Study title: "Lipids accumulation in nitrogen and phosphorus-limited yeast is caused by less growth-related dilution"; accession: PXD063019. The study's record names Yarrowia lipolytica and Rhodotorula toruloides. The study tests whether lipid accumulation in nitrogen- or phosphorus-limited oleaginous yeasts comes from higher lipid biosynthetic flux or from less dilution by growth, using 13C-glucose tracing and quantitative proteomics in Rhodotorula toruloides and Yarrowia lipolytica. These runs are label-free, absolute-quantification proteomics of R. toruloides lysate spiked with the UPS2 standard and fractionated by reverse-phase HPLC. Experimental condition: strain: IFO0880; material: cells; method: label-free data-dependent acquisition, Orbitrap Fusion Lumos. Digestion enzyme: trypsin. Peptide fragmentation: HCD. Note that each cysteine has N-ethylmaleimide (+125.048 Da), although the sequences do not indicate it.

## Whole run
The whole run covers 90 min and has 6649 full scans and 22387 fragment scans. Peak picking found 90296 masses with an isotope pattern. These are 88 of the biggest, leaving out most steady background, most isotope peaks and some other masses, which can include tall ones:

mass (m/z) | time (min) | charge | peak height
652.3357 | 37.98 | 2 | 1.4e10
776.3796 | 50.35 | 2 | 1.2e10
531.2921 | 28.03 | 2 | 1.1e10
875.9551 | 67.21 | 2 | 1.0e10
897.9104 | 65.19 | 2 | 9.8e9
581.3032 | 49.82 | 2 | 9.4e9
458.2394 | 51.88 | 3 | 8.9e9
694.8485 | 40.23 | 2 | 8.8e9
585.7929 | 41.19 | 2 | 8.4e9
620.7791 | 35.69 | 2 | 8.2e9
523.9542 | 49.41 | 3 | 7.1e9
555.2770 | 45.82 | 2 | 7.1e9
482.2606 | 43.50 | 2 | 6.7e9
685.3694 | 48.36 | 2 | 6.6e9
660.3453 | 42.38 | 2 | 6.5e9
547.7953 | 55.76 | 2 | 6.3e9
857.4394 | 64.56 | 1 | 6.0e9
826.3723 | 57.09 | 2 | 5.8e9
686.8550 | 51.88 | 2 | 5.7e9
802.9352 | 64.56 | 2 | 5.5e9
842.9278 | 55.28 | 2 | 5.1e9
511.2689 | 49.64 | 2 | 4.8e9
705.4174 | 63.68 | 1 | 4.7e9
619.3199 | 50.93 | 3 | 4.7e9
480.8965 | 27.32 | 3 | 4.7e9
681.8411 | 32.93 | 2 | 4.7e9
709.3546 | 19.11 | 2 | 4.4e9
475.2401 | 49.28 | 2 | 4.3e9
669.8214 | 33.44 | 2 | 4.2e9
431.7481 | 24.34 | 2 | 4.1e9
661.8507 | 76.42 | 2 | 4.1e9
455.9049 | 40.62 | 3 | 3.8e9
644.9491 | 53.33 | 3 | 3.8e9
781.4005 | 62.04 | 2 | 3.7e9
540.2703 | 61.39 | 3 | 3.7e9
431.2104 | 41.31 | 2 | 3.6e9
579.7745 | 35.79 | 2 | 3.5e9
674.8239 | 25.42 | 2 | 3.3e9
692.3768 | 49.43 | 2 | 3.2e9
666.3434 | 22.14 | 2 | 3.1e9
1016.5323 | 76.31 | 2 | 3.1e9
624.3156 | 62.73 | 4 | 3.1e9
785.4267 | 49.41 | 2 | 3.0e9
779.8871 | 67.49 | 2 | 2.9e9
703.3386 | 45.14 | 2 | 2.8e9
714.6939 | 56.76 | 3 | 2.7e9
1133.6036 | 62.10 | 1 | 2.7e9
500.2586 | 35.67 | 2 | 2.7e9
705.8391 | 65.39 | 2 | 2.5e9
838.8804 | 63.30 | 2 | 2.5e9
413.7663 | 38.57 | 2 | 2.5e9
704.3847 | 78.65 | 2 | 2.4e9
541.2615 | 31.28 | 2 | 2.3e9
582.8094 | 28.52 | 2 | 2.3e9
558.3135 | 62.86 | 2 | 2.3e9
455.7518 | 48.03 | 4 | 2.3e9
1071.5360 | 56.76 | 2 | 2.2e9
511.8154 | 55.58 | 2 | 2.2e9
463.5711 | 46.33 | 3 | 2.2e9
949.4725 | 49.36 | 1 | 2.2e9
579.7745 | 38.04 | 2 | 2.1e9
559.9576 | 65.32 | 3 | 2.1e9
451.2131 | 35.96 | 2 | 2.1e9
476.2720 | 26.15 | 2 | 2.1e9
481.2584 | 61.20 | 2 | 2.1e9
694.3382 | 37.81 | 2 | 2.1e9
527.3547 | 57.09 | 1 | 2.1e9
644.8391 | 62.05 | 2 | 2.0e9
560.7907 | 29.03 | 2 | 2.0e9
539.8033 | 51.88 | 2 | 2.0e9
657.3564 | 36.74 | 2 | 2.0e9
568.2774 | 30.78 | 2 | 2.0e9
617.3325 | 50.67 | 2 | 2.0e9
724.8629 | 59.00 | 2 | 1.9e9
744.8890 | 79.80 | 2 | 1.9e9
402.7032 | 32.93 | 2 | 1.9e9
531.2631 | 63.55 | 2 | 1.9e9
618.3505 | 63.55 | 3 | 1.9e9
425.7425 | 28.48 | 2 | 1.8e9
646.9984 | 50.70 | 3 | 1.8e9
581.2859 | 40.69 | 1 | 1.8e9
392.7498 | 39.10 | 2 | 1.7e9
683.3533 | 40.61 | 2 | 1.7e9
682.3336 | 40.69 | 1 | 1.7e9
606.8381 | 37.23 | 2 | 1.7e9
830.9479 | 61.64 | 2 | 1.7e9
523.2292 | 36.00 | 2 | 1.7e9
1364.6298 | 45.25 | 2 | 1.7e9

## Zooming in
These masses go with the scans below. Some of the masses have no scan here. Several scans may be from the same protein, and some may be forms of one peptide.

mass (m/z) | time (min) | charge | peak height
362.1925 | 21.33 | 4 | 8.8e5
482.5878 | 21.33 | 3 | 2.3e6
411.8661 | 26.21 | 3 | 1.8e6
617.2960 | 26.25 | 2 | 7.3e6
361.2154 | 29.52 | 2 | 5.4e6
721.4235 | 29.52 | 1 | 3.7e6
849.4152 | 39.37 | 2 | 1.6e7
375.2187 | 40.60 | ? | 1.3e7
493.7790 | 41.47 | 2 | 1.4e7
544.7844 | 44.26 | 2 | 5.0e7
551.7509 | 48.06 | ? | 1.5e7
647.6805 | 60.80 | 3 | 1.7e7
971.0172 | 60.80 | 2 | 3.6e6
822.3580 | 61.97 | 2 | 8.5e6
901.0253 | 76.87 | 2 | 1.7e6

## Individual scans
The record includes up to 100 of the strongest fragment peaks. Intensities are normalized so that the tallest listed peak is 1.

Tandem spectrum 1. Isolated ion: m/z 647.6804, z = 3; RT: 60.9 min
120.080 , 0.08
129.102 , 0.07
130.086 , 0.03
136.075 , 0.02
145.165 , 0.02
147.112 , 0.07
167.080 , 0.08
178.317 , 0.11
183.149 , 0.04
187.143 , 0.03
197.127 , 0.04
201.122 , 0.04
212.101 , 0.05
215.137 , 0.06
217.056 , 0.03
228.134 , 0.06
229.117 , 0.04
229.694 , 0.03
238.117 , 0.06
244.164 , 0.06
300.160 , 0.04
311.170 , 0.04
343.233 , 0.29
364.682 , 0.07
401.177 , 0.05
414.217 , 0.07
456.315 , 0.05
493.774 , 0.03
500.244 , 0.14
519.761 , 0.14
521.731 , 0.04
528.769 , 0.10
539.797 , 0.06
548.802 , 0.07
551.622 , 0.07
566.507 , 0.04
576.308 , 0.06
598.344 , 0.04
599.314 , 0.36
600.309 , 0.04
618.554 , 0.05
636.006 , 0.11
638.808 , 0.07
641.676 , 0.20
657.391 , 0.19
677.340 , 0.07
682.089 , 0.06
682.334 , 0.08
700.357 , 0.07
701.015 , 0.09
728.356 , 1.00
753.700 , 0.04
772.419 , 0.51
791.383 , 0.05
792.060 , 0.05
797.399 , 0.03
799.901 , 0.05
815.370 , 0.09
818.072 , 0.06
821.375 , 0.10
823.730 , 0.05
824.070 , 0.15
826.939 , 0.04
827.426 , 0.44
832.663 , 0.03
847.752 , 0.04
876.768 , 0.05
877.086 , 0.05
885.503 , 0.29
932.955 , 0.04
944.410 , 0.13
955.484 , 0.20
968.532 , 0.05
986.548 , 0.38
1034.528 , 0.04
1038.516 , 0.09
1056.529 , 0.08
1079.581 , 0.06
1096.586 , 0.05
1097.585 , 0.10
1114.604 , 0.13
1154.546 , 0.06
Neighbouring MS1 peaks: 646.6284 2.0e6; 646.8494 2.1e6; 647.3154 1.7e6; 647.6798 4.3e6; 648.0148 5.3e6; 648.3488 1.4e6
Fragment ions: 147.112 y1 +K | 343.233 y3 +PV | 456.315 y4 +L | 657.391 y6 +SN | 772.419 y7 +D | 885.503 y8 +L | 986.548 y9 +T | 493.774 y9²⁺ | 1114.604 y10 +Q | 401.177 b3 +RED | 500.244 b4 +V | 599.314 b5 +V | 300.160 b5²⁺ | 728.356 b6 +E | 364.682 b6²⁺ | 827.426 b7 +V | 414.217 b7²⁺ | 955.484 b8 +Q | 1056.529 b9 +T | 528.769 b9²⁺ | 799.901 b14²⁺ | 129.102 y1-H2O | 130.086 y1-NH3 | 968.532 y9-H2O | 1097.585 y10-NH3 | 548.802 y10-H2O²⁺ | 1038.516 b9-H2O | 519.761 b9-H2O²⁺ | 576.308 b10-H2O²⁺ | 677.340 b12-H2O²⁺ | 791.383 b14-NH3²⁺ | 700.357 a6 | 641.676 precursor-H2O³⁺ | 187.143 int TL-CO | 197.127 int PV | 201.122 int VE-CO | 215.137 int TL | 228.134 int VQ | 229.117 int VE
Matches:
  REDVVEVQTLDSNLPVK, probability 99%
Source protein: Pre-mRNA splicing factor (FGENESH: predicted gene_1.308, A0A0K3C713)

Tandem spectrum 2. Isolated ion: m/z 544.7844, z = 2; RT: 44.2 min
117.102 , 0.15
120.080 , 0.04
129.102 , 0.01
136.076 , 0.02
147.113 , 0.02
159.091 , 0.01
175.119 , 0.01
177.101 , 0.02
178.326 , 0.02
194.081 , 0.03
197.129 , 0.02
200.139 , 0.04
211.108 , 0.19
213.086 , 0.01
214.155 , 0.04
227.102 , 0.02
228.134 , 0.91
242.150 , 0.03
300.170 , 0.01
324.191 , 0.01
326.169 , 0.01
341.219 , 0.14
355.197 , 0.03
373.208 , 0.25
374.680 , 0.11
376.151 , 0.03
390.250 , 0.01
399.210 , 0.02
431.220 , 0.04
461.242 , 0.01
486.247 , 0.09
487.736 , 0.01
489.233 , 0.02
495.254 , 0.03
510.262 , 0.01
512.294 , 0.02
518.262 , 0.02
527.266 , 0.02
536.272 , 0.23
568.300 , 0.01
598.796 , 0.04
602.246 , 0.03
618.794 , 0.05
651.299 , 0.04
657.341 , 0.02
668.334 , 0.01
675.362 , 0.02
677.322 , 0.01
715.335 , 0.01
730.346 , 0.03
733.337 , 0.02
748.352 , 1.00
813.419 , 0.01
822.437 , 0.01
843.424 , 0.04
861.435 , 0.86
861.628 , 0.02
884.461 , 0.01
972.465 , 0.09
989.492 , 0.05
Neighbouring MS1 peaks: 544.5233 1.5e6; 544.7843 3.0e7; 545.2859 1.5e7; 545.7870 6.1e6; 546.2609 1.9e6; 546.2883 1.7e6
Fragment ions: 147.113 y1 +K | 373.208 y3 +PE | 536.272 y4 +Y | 651.299 y5 +D | 748.352 y6 +P | 374.680 y6²⁺ | 861.435 y7 +L | 431.220 y7²⁺ | 989.492 y8 +Q | 495.254 y8²⁺ | 228.134 b2 +VQ | 341.219 b3 +L | 813.419 b7 | 129.102 y1-H2O | 355.197 y3-H2O | 518.262 y4-H2O | 730.346 y6-H2O | 843.424 y7-H2O | 972.465 y8-NH3 | 486.247 y8-H2O²⁺ | 211.108 b2-NH3 | 324.191 b3-NH3 | 200.139 a2 | 213.086 int PD | 214.155 int QL-CO | 227.102 int PE | 242.150 int QL | 326.169 int LPD | 376.151 int PDY | 489.233 int LPDY | 602.246 int PDYPE | 136.076 Imm-Y
Matches:
  VQLPDYPEK, probability 99%
Source protein: Pre-mRNA splicing factor (FGENESH: predicted gene_1.308, A0A0K3C713)

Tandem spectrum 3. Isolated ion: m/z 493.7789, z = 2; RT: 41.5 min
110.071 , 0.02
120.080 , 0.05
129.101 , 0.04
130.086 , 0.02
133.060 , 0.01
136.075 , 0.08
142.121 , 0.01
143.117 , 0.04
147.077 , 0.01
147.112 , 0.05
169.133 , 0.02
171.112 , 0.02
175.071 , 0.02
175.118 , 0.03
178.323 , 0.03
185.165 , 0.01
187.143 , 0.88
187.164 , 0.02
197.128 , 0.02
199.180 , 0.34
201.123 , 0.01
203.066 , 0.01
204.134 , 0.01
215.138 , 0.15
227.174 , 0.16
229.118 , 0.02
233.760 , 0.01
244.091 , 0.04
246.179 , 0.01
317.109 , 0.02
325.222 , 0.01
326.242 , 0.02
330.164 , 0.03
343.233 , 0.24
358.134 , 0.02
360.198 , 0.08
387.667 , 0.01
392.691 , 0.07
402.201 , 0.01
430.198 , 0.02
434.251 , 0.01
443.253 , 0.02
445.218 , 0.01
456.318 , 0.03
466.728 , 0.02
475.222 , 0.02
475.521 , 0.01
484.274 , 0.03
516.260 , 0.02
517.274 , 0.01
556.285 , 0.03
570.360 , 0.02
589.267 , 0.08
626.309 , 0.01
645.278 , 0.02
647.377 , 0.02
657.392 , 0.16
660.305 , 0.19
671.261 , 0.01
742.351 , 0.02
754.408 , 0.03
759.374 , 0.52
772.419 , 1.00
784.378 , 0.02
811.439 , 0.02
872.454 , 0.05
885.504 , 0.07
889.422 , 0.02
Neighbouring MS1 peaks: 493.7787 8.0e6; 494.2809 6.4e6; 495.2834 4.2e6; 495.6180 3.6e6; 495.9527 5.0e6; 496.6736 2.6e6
Compared with scan 1, this peptide measures about 954.48 Da lighter. Shared peaks include scan 1's y1, y3, y4, y6, y7 and y8.
Fragment ions: 147.112 y1 +K | 246.179 y2 +V | 343.233 y3 +P | 456.318 y4 +L | 570.360 y5 +N | 657.392 y6 +S | 772.419 y7 +D | 885.504 y8 +L | 443.253 y8²⁺ | 215.138 b2 +TL | 330.164 b3 +D | 129.101 y1-H2O | 130.086 y1-NH3 | 325.222 y3-H2O | 754.408 y7-H2O | 434.251 y8-H2O²⁺ | 197.128 b2-H2O | 626.309 b6-H2O | 187.143 a2 | 175.071 int DS-CO | 201.123 int LD-CO | 203.066 int DS | 229.118 int LD | 317.109 int DSN
Matches:
  TLDSNLPVK, probability 99%
Source protein: Pre-mRNA splicing factor (FGENESH: predicted gene_1.308, A0A0K3C713)

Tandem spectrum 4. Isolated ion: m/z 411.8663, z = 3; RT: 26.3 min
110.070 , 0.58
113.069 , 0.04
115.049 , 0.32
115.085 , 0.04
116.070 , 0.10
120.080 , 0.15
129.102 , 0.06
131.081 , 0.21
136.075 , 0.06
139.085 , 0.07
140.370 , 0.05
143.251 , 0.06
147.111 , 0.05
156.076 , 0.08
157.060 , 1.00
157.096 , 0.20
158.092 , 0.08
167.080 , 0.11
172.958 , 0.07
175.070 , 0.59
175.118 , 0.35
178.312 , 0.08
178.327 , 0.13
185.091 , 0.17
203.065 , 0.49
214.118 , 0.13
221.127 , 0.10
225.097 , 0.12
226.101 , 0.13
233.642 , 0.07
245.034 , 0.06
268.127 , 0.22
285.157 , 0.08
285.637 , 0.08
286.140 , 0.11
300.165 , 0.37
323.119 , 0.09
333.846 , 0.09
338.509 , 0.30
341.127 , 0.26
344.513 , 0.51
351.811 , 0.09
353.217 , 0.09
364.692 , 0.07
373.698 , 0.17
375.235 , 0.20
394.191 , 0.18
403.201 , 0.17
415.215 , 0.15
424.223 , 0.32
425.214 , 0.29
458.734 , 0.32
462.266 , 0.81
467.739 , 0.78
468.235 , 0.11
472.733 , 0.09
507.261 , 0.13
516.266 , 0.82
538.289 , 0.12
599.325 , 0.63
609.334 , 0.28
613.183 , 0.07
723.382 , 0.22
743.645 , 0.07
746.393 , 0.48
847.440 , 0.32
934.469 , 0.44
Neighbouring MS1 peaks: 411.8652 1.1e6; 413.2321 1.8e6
Fragment ions: 175.118 y1 +R | 375.235 y3 +SI | 462.266 y4 +S | 599.325 y5 +H | 300.165 y5²⁺ | 746.393 y6 +F | 373.698 y6²⁺ | 847.440 y7 +T | 424.223 y7²⁺ | 934.469 y8 +S | 467.739 y8²⁺ | 516.266 y9²⁺ +P | 344.513 y9³⁺ | 203.065 b2 +SD | 158.092 y1-NH3 | 364.692 y6-H2O²⁺ | 415.215 y7-H2O²⁺ | 458.734 y8-H2O²⁺ | 507.261 y9-H2O²⁺ | 175.070 a2 | 157.096 int PS-CO | 167.080 int PS-H2O | 185.091 int PS | 225.097 int HS | 268.127 int PST-H2O | 286.140 int PST | 425.214 int HSSI | 110.070 Imm-H | 120.080 Imm-F
Matches:
  SDPSTFHSSIR, probability 99%
Source protein: alpha-1,2-Mannosidase (AAT19DRAFT_11135, A0A2S9ZX85)

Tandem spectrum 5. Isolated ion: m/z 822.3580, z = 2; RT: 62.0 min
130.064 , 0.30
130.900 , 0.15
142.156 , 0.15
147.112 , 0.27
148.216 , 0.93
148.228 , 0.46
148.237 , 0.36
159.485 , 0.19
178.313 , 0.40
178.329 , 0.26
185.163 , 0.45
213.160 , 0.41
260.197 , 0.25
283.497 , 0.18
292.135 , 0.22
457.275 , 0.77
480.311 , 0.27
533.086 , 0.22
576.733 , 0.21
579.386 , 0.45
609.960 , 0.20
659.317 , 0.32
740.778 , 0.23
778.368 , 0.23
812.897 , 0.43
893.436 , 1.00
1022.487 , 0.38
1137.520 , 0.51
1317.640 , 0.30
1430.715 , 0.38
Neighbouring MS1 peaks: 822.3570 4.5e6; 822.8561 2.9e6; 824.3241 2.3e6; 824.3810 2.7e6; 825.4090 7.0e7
Fragment ions: no assignments
Matches: not identified

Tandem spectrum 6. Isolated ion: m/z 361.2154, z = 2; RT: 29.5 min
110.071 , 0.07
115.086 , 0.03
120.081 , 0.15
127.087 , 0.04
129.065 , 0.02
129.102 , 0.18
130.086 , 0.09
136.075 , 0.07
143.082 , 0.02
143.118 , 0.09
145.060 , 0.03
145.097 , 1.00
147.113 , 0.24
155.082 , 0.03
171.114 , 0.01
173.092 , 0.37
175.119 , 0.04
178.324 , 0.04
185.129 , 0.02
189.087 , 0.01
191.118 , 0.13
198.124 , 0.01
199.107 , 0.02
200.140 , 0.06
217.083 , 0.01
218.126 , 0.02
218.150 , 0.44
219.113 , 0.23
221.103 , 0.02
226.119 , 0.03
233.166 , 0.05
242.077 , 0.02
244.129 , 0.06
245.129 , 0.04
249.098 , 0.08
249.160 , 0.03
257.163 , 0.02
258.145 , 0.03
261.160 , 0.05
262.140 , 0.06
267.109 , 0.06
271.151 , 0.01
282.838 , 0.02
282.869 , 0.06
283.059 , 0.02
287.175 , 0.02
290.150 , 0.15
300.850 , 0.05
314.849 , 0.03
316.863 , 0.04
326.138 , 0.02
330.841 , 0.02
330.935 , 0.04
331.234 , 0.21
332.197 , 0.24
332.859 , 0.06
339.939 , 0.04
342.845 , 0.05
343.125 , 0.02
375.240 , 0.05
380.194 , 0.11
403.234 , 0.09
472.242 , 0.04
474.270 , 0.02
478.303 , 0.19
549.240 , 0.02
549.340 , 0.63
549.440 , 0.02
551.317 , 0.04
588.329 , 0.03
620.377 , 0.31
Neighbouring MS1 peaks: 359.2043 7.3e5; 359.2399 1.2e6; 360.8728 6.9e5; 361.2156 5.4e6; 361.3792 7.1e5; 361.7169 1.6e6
Fragment ions: 147.113 y1 +K | 218.150 y2 +A | 331.234 y3 +I | 478.303 y4 +F | 549.340 y5 +A | 620.377 y6 +A | 173.092 b2 +TA | 244.129 b3 +A | 129.102 y1-H2O | 130.086 y1-NH3 | 200.140 y2-H2O | 155.082 b2-H2O | 226.119 b3-H2O | 145.097 a2 | 115.086 int AA-CO | 143.082 int AA | 185.129 int IA | 191.118 int AF-CO | 219.113 int AF | 233.166 int FI-CO | 261.160 int FI | 290.150 int AAF | 332.197 int AFI | 403.234 int AAFI | 120.081 Imm-F
Matches:
  TAAFIAK, probability 99%
Source protein: Pre-mRNA splicing factor (FGENESH: predicted gene_1.308, A0A0K3C713)

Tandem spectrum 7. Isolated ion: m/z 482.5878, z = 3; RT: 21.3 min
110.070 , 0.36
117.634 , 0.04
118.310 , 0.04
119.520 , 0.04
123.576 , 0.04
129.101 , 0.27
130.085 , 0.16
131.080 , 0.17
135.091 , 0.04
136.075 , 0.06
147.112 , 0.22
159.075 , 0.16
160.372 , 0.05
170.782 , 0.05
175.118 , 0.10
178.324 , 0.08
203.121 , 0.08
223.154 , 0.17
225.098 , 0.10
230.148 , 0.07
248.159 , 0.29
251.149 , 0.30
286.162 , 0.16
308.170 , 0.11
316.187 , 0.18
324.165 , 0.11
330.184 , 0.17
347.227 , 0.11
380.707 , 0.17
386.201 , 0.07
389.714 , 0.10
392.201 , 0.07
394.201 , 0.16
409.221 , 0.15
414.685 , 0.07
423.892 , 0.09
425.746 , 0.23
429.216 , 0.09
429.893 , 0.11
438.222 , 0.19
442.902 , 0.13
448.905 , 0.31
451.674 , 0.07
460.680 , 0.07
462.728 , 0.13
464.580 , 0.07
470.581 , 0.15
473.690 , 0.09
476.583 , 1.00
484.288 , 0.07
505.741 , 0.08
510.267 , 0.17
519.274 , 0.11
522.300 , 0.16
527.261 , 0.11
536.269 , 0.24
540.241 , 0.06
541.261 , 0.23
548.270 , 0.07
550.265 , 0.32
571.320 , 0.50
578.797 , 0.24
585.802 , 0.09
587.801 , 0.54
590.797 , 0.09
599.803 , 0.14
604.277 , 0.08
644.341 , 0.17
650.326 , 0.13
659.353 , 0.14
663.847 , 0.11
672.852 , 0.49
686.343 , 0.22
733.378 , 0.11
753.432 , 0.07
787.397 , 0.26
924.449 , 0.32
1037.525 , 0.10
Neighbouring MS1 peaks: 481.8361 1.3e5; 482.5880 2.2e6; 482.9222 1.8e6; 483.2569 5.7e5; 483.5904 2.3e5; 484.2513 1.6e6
Fragment ions: 147.112 y1 +K | 248.159 y2 +T | 347.227 y3 +V | 484.288 y4 +H | 571.320 y5 +S | 286.162 y5²⁺ | 686.343 y6 +N[Deamidated] | 787.397 y7 +T | 394.201 y7²⁺ | 924.449 y8 +H | 462.728 y8²⁺ | 1037.525 y9 +I | 519.274 y9²⁺ | 587.801 y10²⁺ +H | 392.201 y10³⁺ | 644.341 y11²⁺ +I | 429.893 y11³⁺ | 672.852 y12²⁺ +G | 448.905 y12³⁺ | 159.075 b2 +TG | 409.221 b4 +IH | 522.300 b5 +I | 659.353 b6 +H | 330.184 b6²⁺ | 380.707 b7²⁺ +T | 438.222 b8²⁺ +N[Deamidated] | 550.265 b10²⁺ +SH | 599.803 b11²⁺ +V | 650.326 b12²⁺ +T | 129.101 y1-H2O | 130.085 y1-NH3 | 230.148 y2-H2O | 510.267 y9-H2O²⁺ | 578.797 y10-H2O²⁺ | 663.847 y12-H2O²⁺ | 429.216 b8-H2O²⁺ | 541.261 b10-H2O²⁺ | 590.797 b11-H2O²⁺ | 131.080 a2 | 476.583 precursor-H2O³⁺ | 223.154 int IH-CO | 225.098 int SH | 251.149 int IH | 308.170 int GIH | 324.165 int SHV | 110.070 Imm-H
Matches:
  TGIHIHTN[Deamidated]SHVTK, probability 99%
Source protein: Glutathione reductase (AAT19DRAFT_15482, A0A2T0A7E1)

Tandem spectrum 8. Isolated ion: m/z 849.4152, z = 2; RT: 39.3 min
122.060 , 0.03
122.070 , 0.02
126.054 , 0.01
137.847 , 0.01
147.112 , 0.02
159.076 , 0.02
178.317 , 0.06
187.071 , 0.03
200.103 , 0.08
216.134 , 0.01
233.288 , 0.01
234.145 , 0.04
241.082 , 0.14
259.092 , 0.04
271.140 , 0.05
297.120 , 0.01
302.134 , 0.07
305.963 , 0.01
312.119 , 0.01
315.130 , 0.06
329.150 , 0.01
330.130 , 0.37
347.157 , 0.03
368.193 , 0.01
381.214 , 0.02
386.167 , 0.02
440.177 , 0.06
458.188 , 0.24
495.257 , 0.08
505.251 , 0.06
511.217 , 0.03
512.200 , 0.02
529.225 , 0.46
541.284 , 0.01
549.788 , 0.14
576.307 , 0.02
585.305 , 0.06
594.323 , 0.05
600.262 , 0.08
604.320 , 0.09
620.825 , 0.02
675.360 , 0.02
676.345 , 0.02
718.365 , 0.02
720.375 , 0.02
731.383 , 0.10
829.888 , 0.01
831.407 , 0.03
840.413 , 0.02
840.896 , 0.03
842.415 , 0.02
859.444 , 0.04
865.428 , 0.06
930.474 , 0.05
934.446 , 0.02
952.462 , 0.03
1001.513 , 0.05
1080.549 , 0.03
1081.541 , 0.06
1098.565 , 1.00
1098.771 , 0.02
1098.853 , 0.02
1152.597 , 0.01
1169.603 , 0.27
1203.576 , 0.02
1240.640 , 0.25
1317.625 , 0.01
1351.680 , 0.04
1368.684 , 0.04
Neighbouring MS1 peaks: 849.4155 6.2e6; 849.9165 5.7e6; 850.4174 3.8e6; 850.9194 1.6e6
Fragment ions: 147.112 y1 +K | 234.145 y2 +S | 381.214 y3 +F | 495.257 y4 +N | 594.323 y5 +V | 731.383 y6 +H | 859.444 y7 +Q | 930.474 y8 +A | 1001.513 y9 +A | 1098.565 y10 +P | 549.788 y10²⁺ | 1169.603 y11 +A | 585.305 y11²⁺ | 1240.640 y12 +A | 620.825 y12²⁺ | 1368.684 y13 +Q | 720.375 y14²⁺ +A | 259.092 b2 +[Acetyl]-TD | 330.130 b3 +A | 458.188 b4 +Q | 529.225 b5 +A | 600.262 b6 +A | 1203.576 b12 | 1317.625 b13 +N | 216.134 y2-H2O | 576.307 y5-H2O | 842.415 y7-NH3 | 1080.549 y10-H2O | 1081.541 y10-NH3 | 1351.680 y13-NH3 | 676.345 y13-NH3²⁺ | 241.082 b2-H2O | 312.119 b3-H2O | 440.177 b4-H2O | 511.217 b5-H2O | 512.200 b5-NH3 | 302.134 a3 | 840.413 precursor-H2O²⁺ | 840.896 precursor-NH3²⁺ | 159.076 int DA-CO | 187.071 int DA | 200.103 int AQ | 271.140 int AQA | 315.130 int DAQ | 368.193 int QAAP | 386.167 int DAQA | 505.251 int PAAQH | 604.320 int PAAQHV
Matches:
  [Acetyl]-TDAQAAPAAQHVNFSK, probability 99%
Source protein: Sulfiredoxin (FGENESH: predicted gene_5.320, A0A0K3CAY9)

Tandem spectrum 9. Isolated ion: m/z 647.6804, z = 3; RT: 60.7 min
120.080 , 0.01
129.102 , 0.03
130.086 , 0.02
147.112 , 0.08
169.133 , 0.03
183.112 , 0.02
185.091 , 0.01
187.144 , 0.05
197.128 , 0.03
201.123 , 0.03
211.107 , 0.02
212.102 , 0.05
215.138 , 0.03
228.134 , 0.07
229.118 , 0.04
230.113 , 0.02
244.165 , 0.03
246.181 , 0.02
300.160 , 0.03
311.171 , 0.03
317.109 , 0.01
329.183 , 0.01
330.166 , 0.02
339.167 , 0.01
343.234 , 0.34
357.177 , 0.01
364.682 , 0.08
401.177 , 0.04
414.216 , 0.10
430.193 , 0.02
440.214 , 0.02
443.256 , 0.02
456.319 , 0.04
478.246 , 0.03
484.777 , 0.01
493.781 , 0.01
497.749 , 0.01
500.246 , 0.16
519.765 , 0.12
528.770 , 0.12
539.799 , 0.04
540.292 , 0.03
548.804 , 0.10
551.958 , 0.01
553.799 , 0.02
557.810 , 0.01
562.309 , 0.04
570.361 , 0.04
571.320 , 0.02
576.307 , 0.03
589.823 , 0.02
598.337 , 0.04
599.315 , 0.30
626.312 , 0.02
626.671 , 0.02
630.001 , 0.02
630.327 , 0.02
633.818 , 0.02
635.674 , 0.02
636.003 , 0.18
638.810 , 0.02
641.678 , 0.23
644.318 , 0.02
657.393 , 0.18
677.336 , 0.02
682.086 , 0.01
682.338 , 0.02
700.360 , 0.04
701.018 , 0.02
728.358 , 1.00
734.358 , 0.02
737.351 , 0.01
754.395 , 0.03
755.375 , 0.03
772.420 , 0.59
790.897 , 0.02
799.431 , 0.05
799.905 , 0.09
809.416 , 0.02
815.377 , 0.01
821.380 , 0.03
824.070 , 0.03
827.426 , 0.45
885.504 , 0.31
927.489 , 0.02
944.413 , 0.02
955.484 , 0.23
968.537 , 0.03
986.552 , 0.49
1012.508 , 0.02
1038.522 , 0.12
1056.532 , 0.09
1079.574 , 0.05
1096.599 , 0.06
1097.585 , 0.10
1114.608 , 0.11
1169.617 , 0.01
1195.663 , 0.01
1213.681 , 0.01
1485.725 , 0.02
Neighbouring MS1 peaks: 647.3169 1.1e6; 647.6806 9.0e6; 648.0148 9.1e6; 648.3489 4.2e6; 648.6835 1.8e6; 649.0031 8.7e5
Same precursor as scan 1 and at about the same time. Recurring here: that scan's y3, y4, y6, y7, y8, y9, y9²⁺ and y10.
Fragment ions: 147.112 y1 +K | 246.181 y2 +V | 343.234 y3 +P | 456.319 y4 +L | 570.361 y5 +N | 657.393 y6 +S | 772.420 y7 +D | 885.504 y8 +L | 443.256 y8²⁺ | 986.552 y9 +T | 493.781 y9²⁺ | 1114.608 y10 +Q | 557.810 y10²⁺ | 1213.681 y11 +V | 401.177 b3 +RED | 500.246 b4 +V | 599.315 b5 +V | 300.160 b5²⁺ | 728.358 b6 +E | 364.682 b6²⁺ | 827.426 b7 +V | 414.216 b7²⁺ | 955.484 b8 +Q | 478.246 b8²⁺ | 1056.532 b9 +T | 528.770 b9²⁺ | 1169.617 b10 +L | 1485.725 b13 +DSN | 799.905 b14²⁺ +L | 129.102 y1-H2O | 130.086 y1-NH3 | 968.537 y9-H2O | 484.777 y9-H2O²⁺ | 1096.599 y10-H2O | 1097.585 y10-NH3 | 548.804 y10-H2O²⁺ | 1195.663 y11-H2O | 598.337 y11-H2O²⁺ | 809.416 b7-H2O | 1038.522 b9-H2O | 519.765 b9-H2O²⁺ | 576.307 b10-H2O²⁺ | 633.818 b11-H2O²⁺ | 677.336 b12-H2O²⁺ | 734.358 b13-H2O²⁺ | 790.897 b14-H2O²⁺ | 571.320 a5 | 700.360 a6 | 799.431 a7 | 927.489 a8 | 641.678 precursor-H2O³⁺ | 169.133 int PV-CO | 187.144 int TL-CO | 197.128 int PV | 201.123 int VE-CO | 211.107 int VE-H2O | 212.102 int QT-H2O | 215.138 int TL | 228.134 int VQ | 229.118 int VE | 230.113 int QT | 311.171 int VQT-H2O | 317.109 int DSN | 329.183 int VQT | 330.166 int TLD | 339.167 int EVQ-H2O | 357.177 int EVQ | 430.193 int LDSN
Matches:
  REDVVEVQTLDSNLPVK, probability 99%
Source protein: Pre-mRNA splicing factor (FGENESH: predicted gene_1.308, A0A0K3C713)

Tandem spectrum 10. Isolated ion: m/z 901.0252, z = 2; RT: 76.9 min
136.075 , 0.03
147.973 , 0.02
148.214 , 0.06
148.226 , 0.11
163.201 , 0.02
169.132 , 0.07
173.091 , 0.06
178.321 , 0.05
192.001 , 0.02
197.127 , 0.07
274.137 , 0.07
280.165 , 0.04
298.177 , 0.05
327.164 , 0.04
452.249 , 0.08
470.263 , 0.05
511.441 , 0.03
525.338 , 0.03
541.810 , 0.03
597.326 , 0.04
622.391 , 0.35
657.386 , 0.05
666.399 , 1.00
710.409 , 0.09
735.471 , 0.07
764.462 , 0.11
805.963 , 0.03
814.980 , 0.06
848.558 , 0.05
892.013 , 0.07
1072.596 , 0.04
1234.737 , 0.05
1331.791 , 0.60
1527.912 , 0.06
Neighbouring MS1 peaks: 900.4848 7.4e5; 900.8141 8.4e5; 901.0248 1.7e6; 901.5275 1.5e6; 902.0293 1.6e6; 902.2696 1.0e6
Fragment ions: 525.338 y5 | 622.391 y6 +P | 735.471 y7 +L | 848.558 y8 +I | 1234.737 y12 | 1331.791 y13 +P | 666.399 y13²⁺ | 1527.912 y15 +PV | 764.462 y15²⁺ | 814.980 y16²⁺ +T | 173.091 b2 +TA | 274.137 b3 +T | 470.263 b5 +PV | 452.249 b5-H2O | 892.013 precursor-H2O²⁺ | 169.132 int PV-CO | 197.127 int PV | 280.165 int TPV-H2O | 298.177 int TPV | 597.326 int PN[Deamidated]GTII
Matches:
  TATPVPN[Deamidated]GTIILPPPAIK, probability 85%
Source protein: Pre-mRNA splicing factor (FGENESH: predicted gene_1.308, A0A0K3C713)

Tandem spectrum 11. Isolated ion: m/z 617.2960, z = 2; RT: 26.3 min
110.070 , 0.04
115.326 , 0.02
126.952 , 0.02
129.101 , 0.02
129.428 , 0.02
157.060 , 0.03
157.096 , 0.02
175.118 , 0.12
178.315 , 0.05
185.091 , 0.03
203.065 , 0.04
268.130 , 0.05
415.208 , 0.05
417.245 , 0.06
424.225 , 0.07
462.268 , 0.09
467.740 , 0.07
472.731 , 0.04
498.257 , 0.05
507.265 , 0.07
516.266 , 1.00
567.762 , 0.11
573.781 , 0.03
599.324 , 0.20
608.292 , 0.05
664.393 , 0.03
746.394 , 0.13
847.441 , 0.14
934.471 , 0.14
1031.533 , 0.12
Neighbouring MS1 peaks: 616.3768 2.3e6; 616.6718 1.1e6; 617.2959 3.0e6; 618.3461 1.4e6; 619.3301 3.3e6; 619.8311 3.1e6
The same neutral mass as scan 4, at another charge and at about the same time. The peaks in common include scan 4's y4, y5, y6, y7, y7²⁺, y8, y8²⁺ and y9²⁺.
Fragment ions: 175.118 y1 +R | 462.268 y4 +SSI | 599.324 y5 +H | 746.394 y6 +F | 847.441 y7 +T | 424.225 y7²⁺ | 934.471 y8 +S | 467.740 y8²⁺ | 1031.533 y9 +P | 516.266 y9²⁺ | 573.781 y10²⁺ +D | 203.065 b2 +SD | 507.265 y9-H2O²⁺ | 608.292 precursor-H2O²⁺ | 157.096 int PS-CO | 185.091 int PS | 110.070 Imm-H
Matches:
  SDPSTFHSSIR, probability 99%
Source protein: alpha-1,2-Mannosidase (AAT19DRAFT_11135, A0A2S9ZX85)

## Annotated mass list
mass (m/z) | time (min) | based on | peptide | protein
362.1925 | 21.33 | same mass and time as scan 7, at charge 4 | TGIHIHTN[Deamidated]SHVTK | Glutathione reductase (A0A2T0A7E1)
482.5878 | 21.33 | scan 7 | TGIHIHTN[Deamidated]SHVTK | Glutathione reductase (A0A2T0A7E1)
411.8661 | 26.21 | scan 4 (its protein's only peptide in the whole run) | SDPSTFHSSIR | alpha-1,2-Mannosidase (A0A2S9ZX85) (rests on one peptide)
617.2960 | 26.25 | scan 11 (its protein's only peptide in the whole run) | SDPSTFHSSIR | alpha-1,2-Mannosidase (A0A2S9ZX85) (rests on one peptide)
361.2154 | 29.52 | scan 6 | TAAFIAK | Pre-mRNA splicing factor (A0A0K3C713)
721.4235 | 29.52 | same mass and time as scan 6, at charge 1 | TAAFIAK | Pre-mRNA splicing factor (A0A0K3C713)
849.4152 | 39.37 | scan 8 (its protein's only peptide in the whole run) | [Acetyl]-TDAQAAPAAQHVNFSK | Sulfiredoxin (A0A0K3CAY9) (rests on one peptide)
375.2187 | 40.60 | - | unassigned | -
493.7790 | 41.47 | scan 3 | TLDSNLPVK | Pre-mRNA splicing factor (A0A0K3C713)
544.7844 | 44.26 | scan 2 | VQLPDYPEK | Pre-mRNA splicing factor (A0A0K3C713)
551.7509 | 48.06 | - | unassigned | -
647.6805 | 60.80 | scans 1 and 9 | REDVVEVQTLDSNLPVK | Pre-mRNA splicing factor (A0A0K3C713)
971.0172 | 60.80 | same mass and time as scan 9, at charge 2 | REDVVEVQTLDSNLPVK | Pre-mRNA splicing factor (A0A0K3C713)
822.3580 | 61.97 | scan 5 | unassigned | -
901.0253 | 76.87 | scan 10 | TATPVPN[Deamidated]GTIILPPPAIK | Pre-mRNA splicing factor (A0A0K3C713)

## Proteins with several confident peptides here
- Scans 1, 2, 3, 6, 9 and 10: 5 peptides of Pre-mRNA splicing factor (FGENESH: predicted gene_1.308, A0A0K3C713). These scans cover residues 2-19, 25-31, 329-345 and 648-656 of its 728 residues.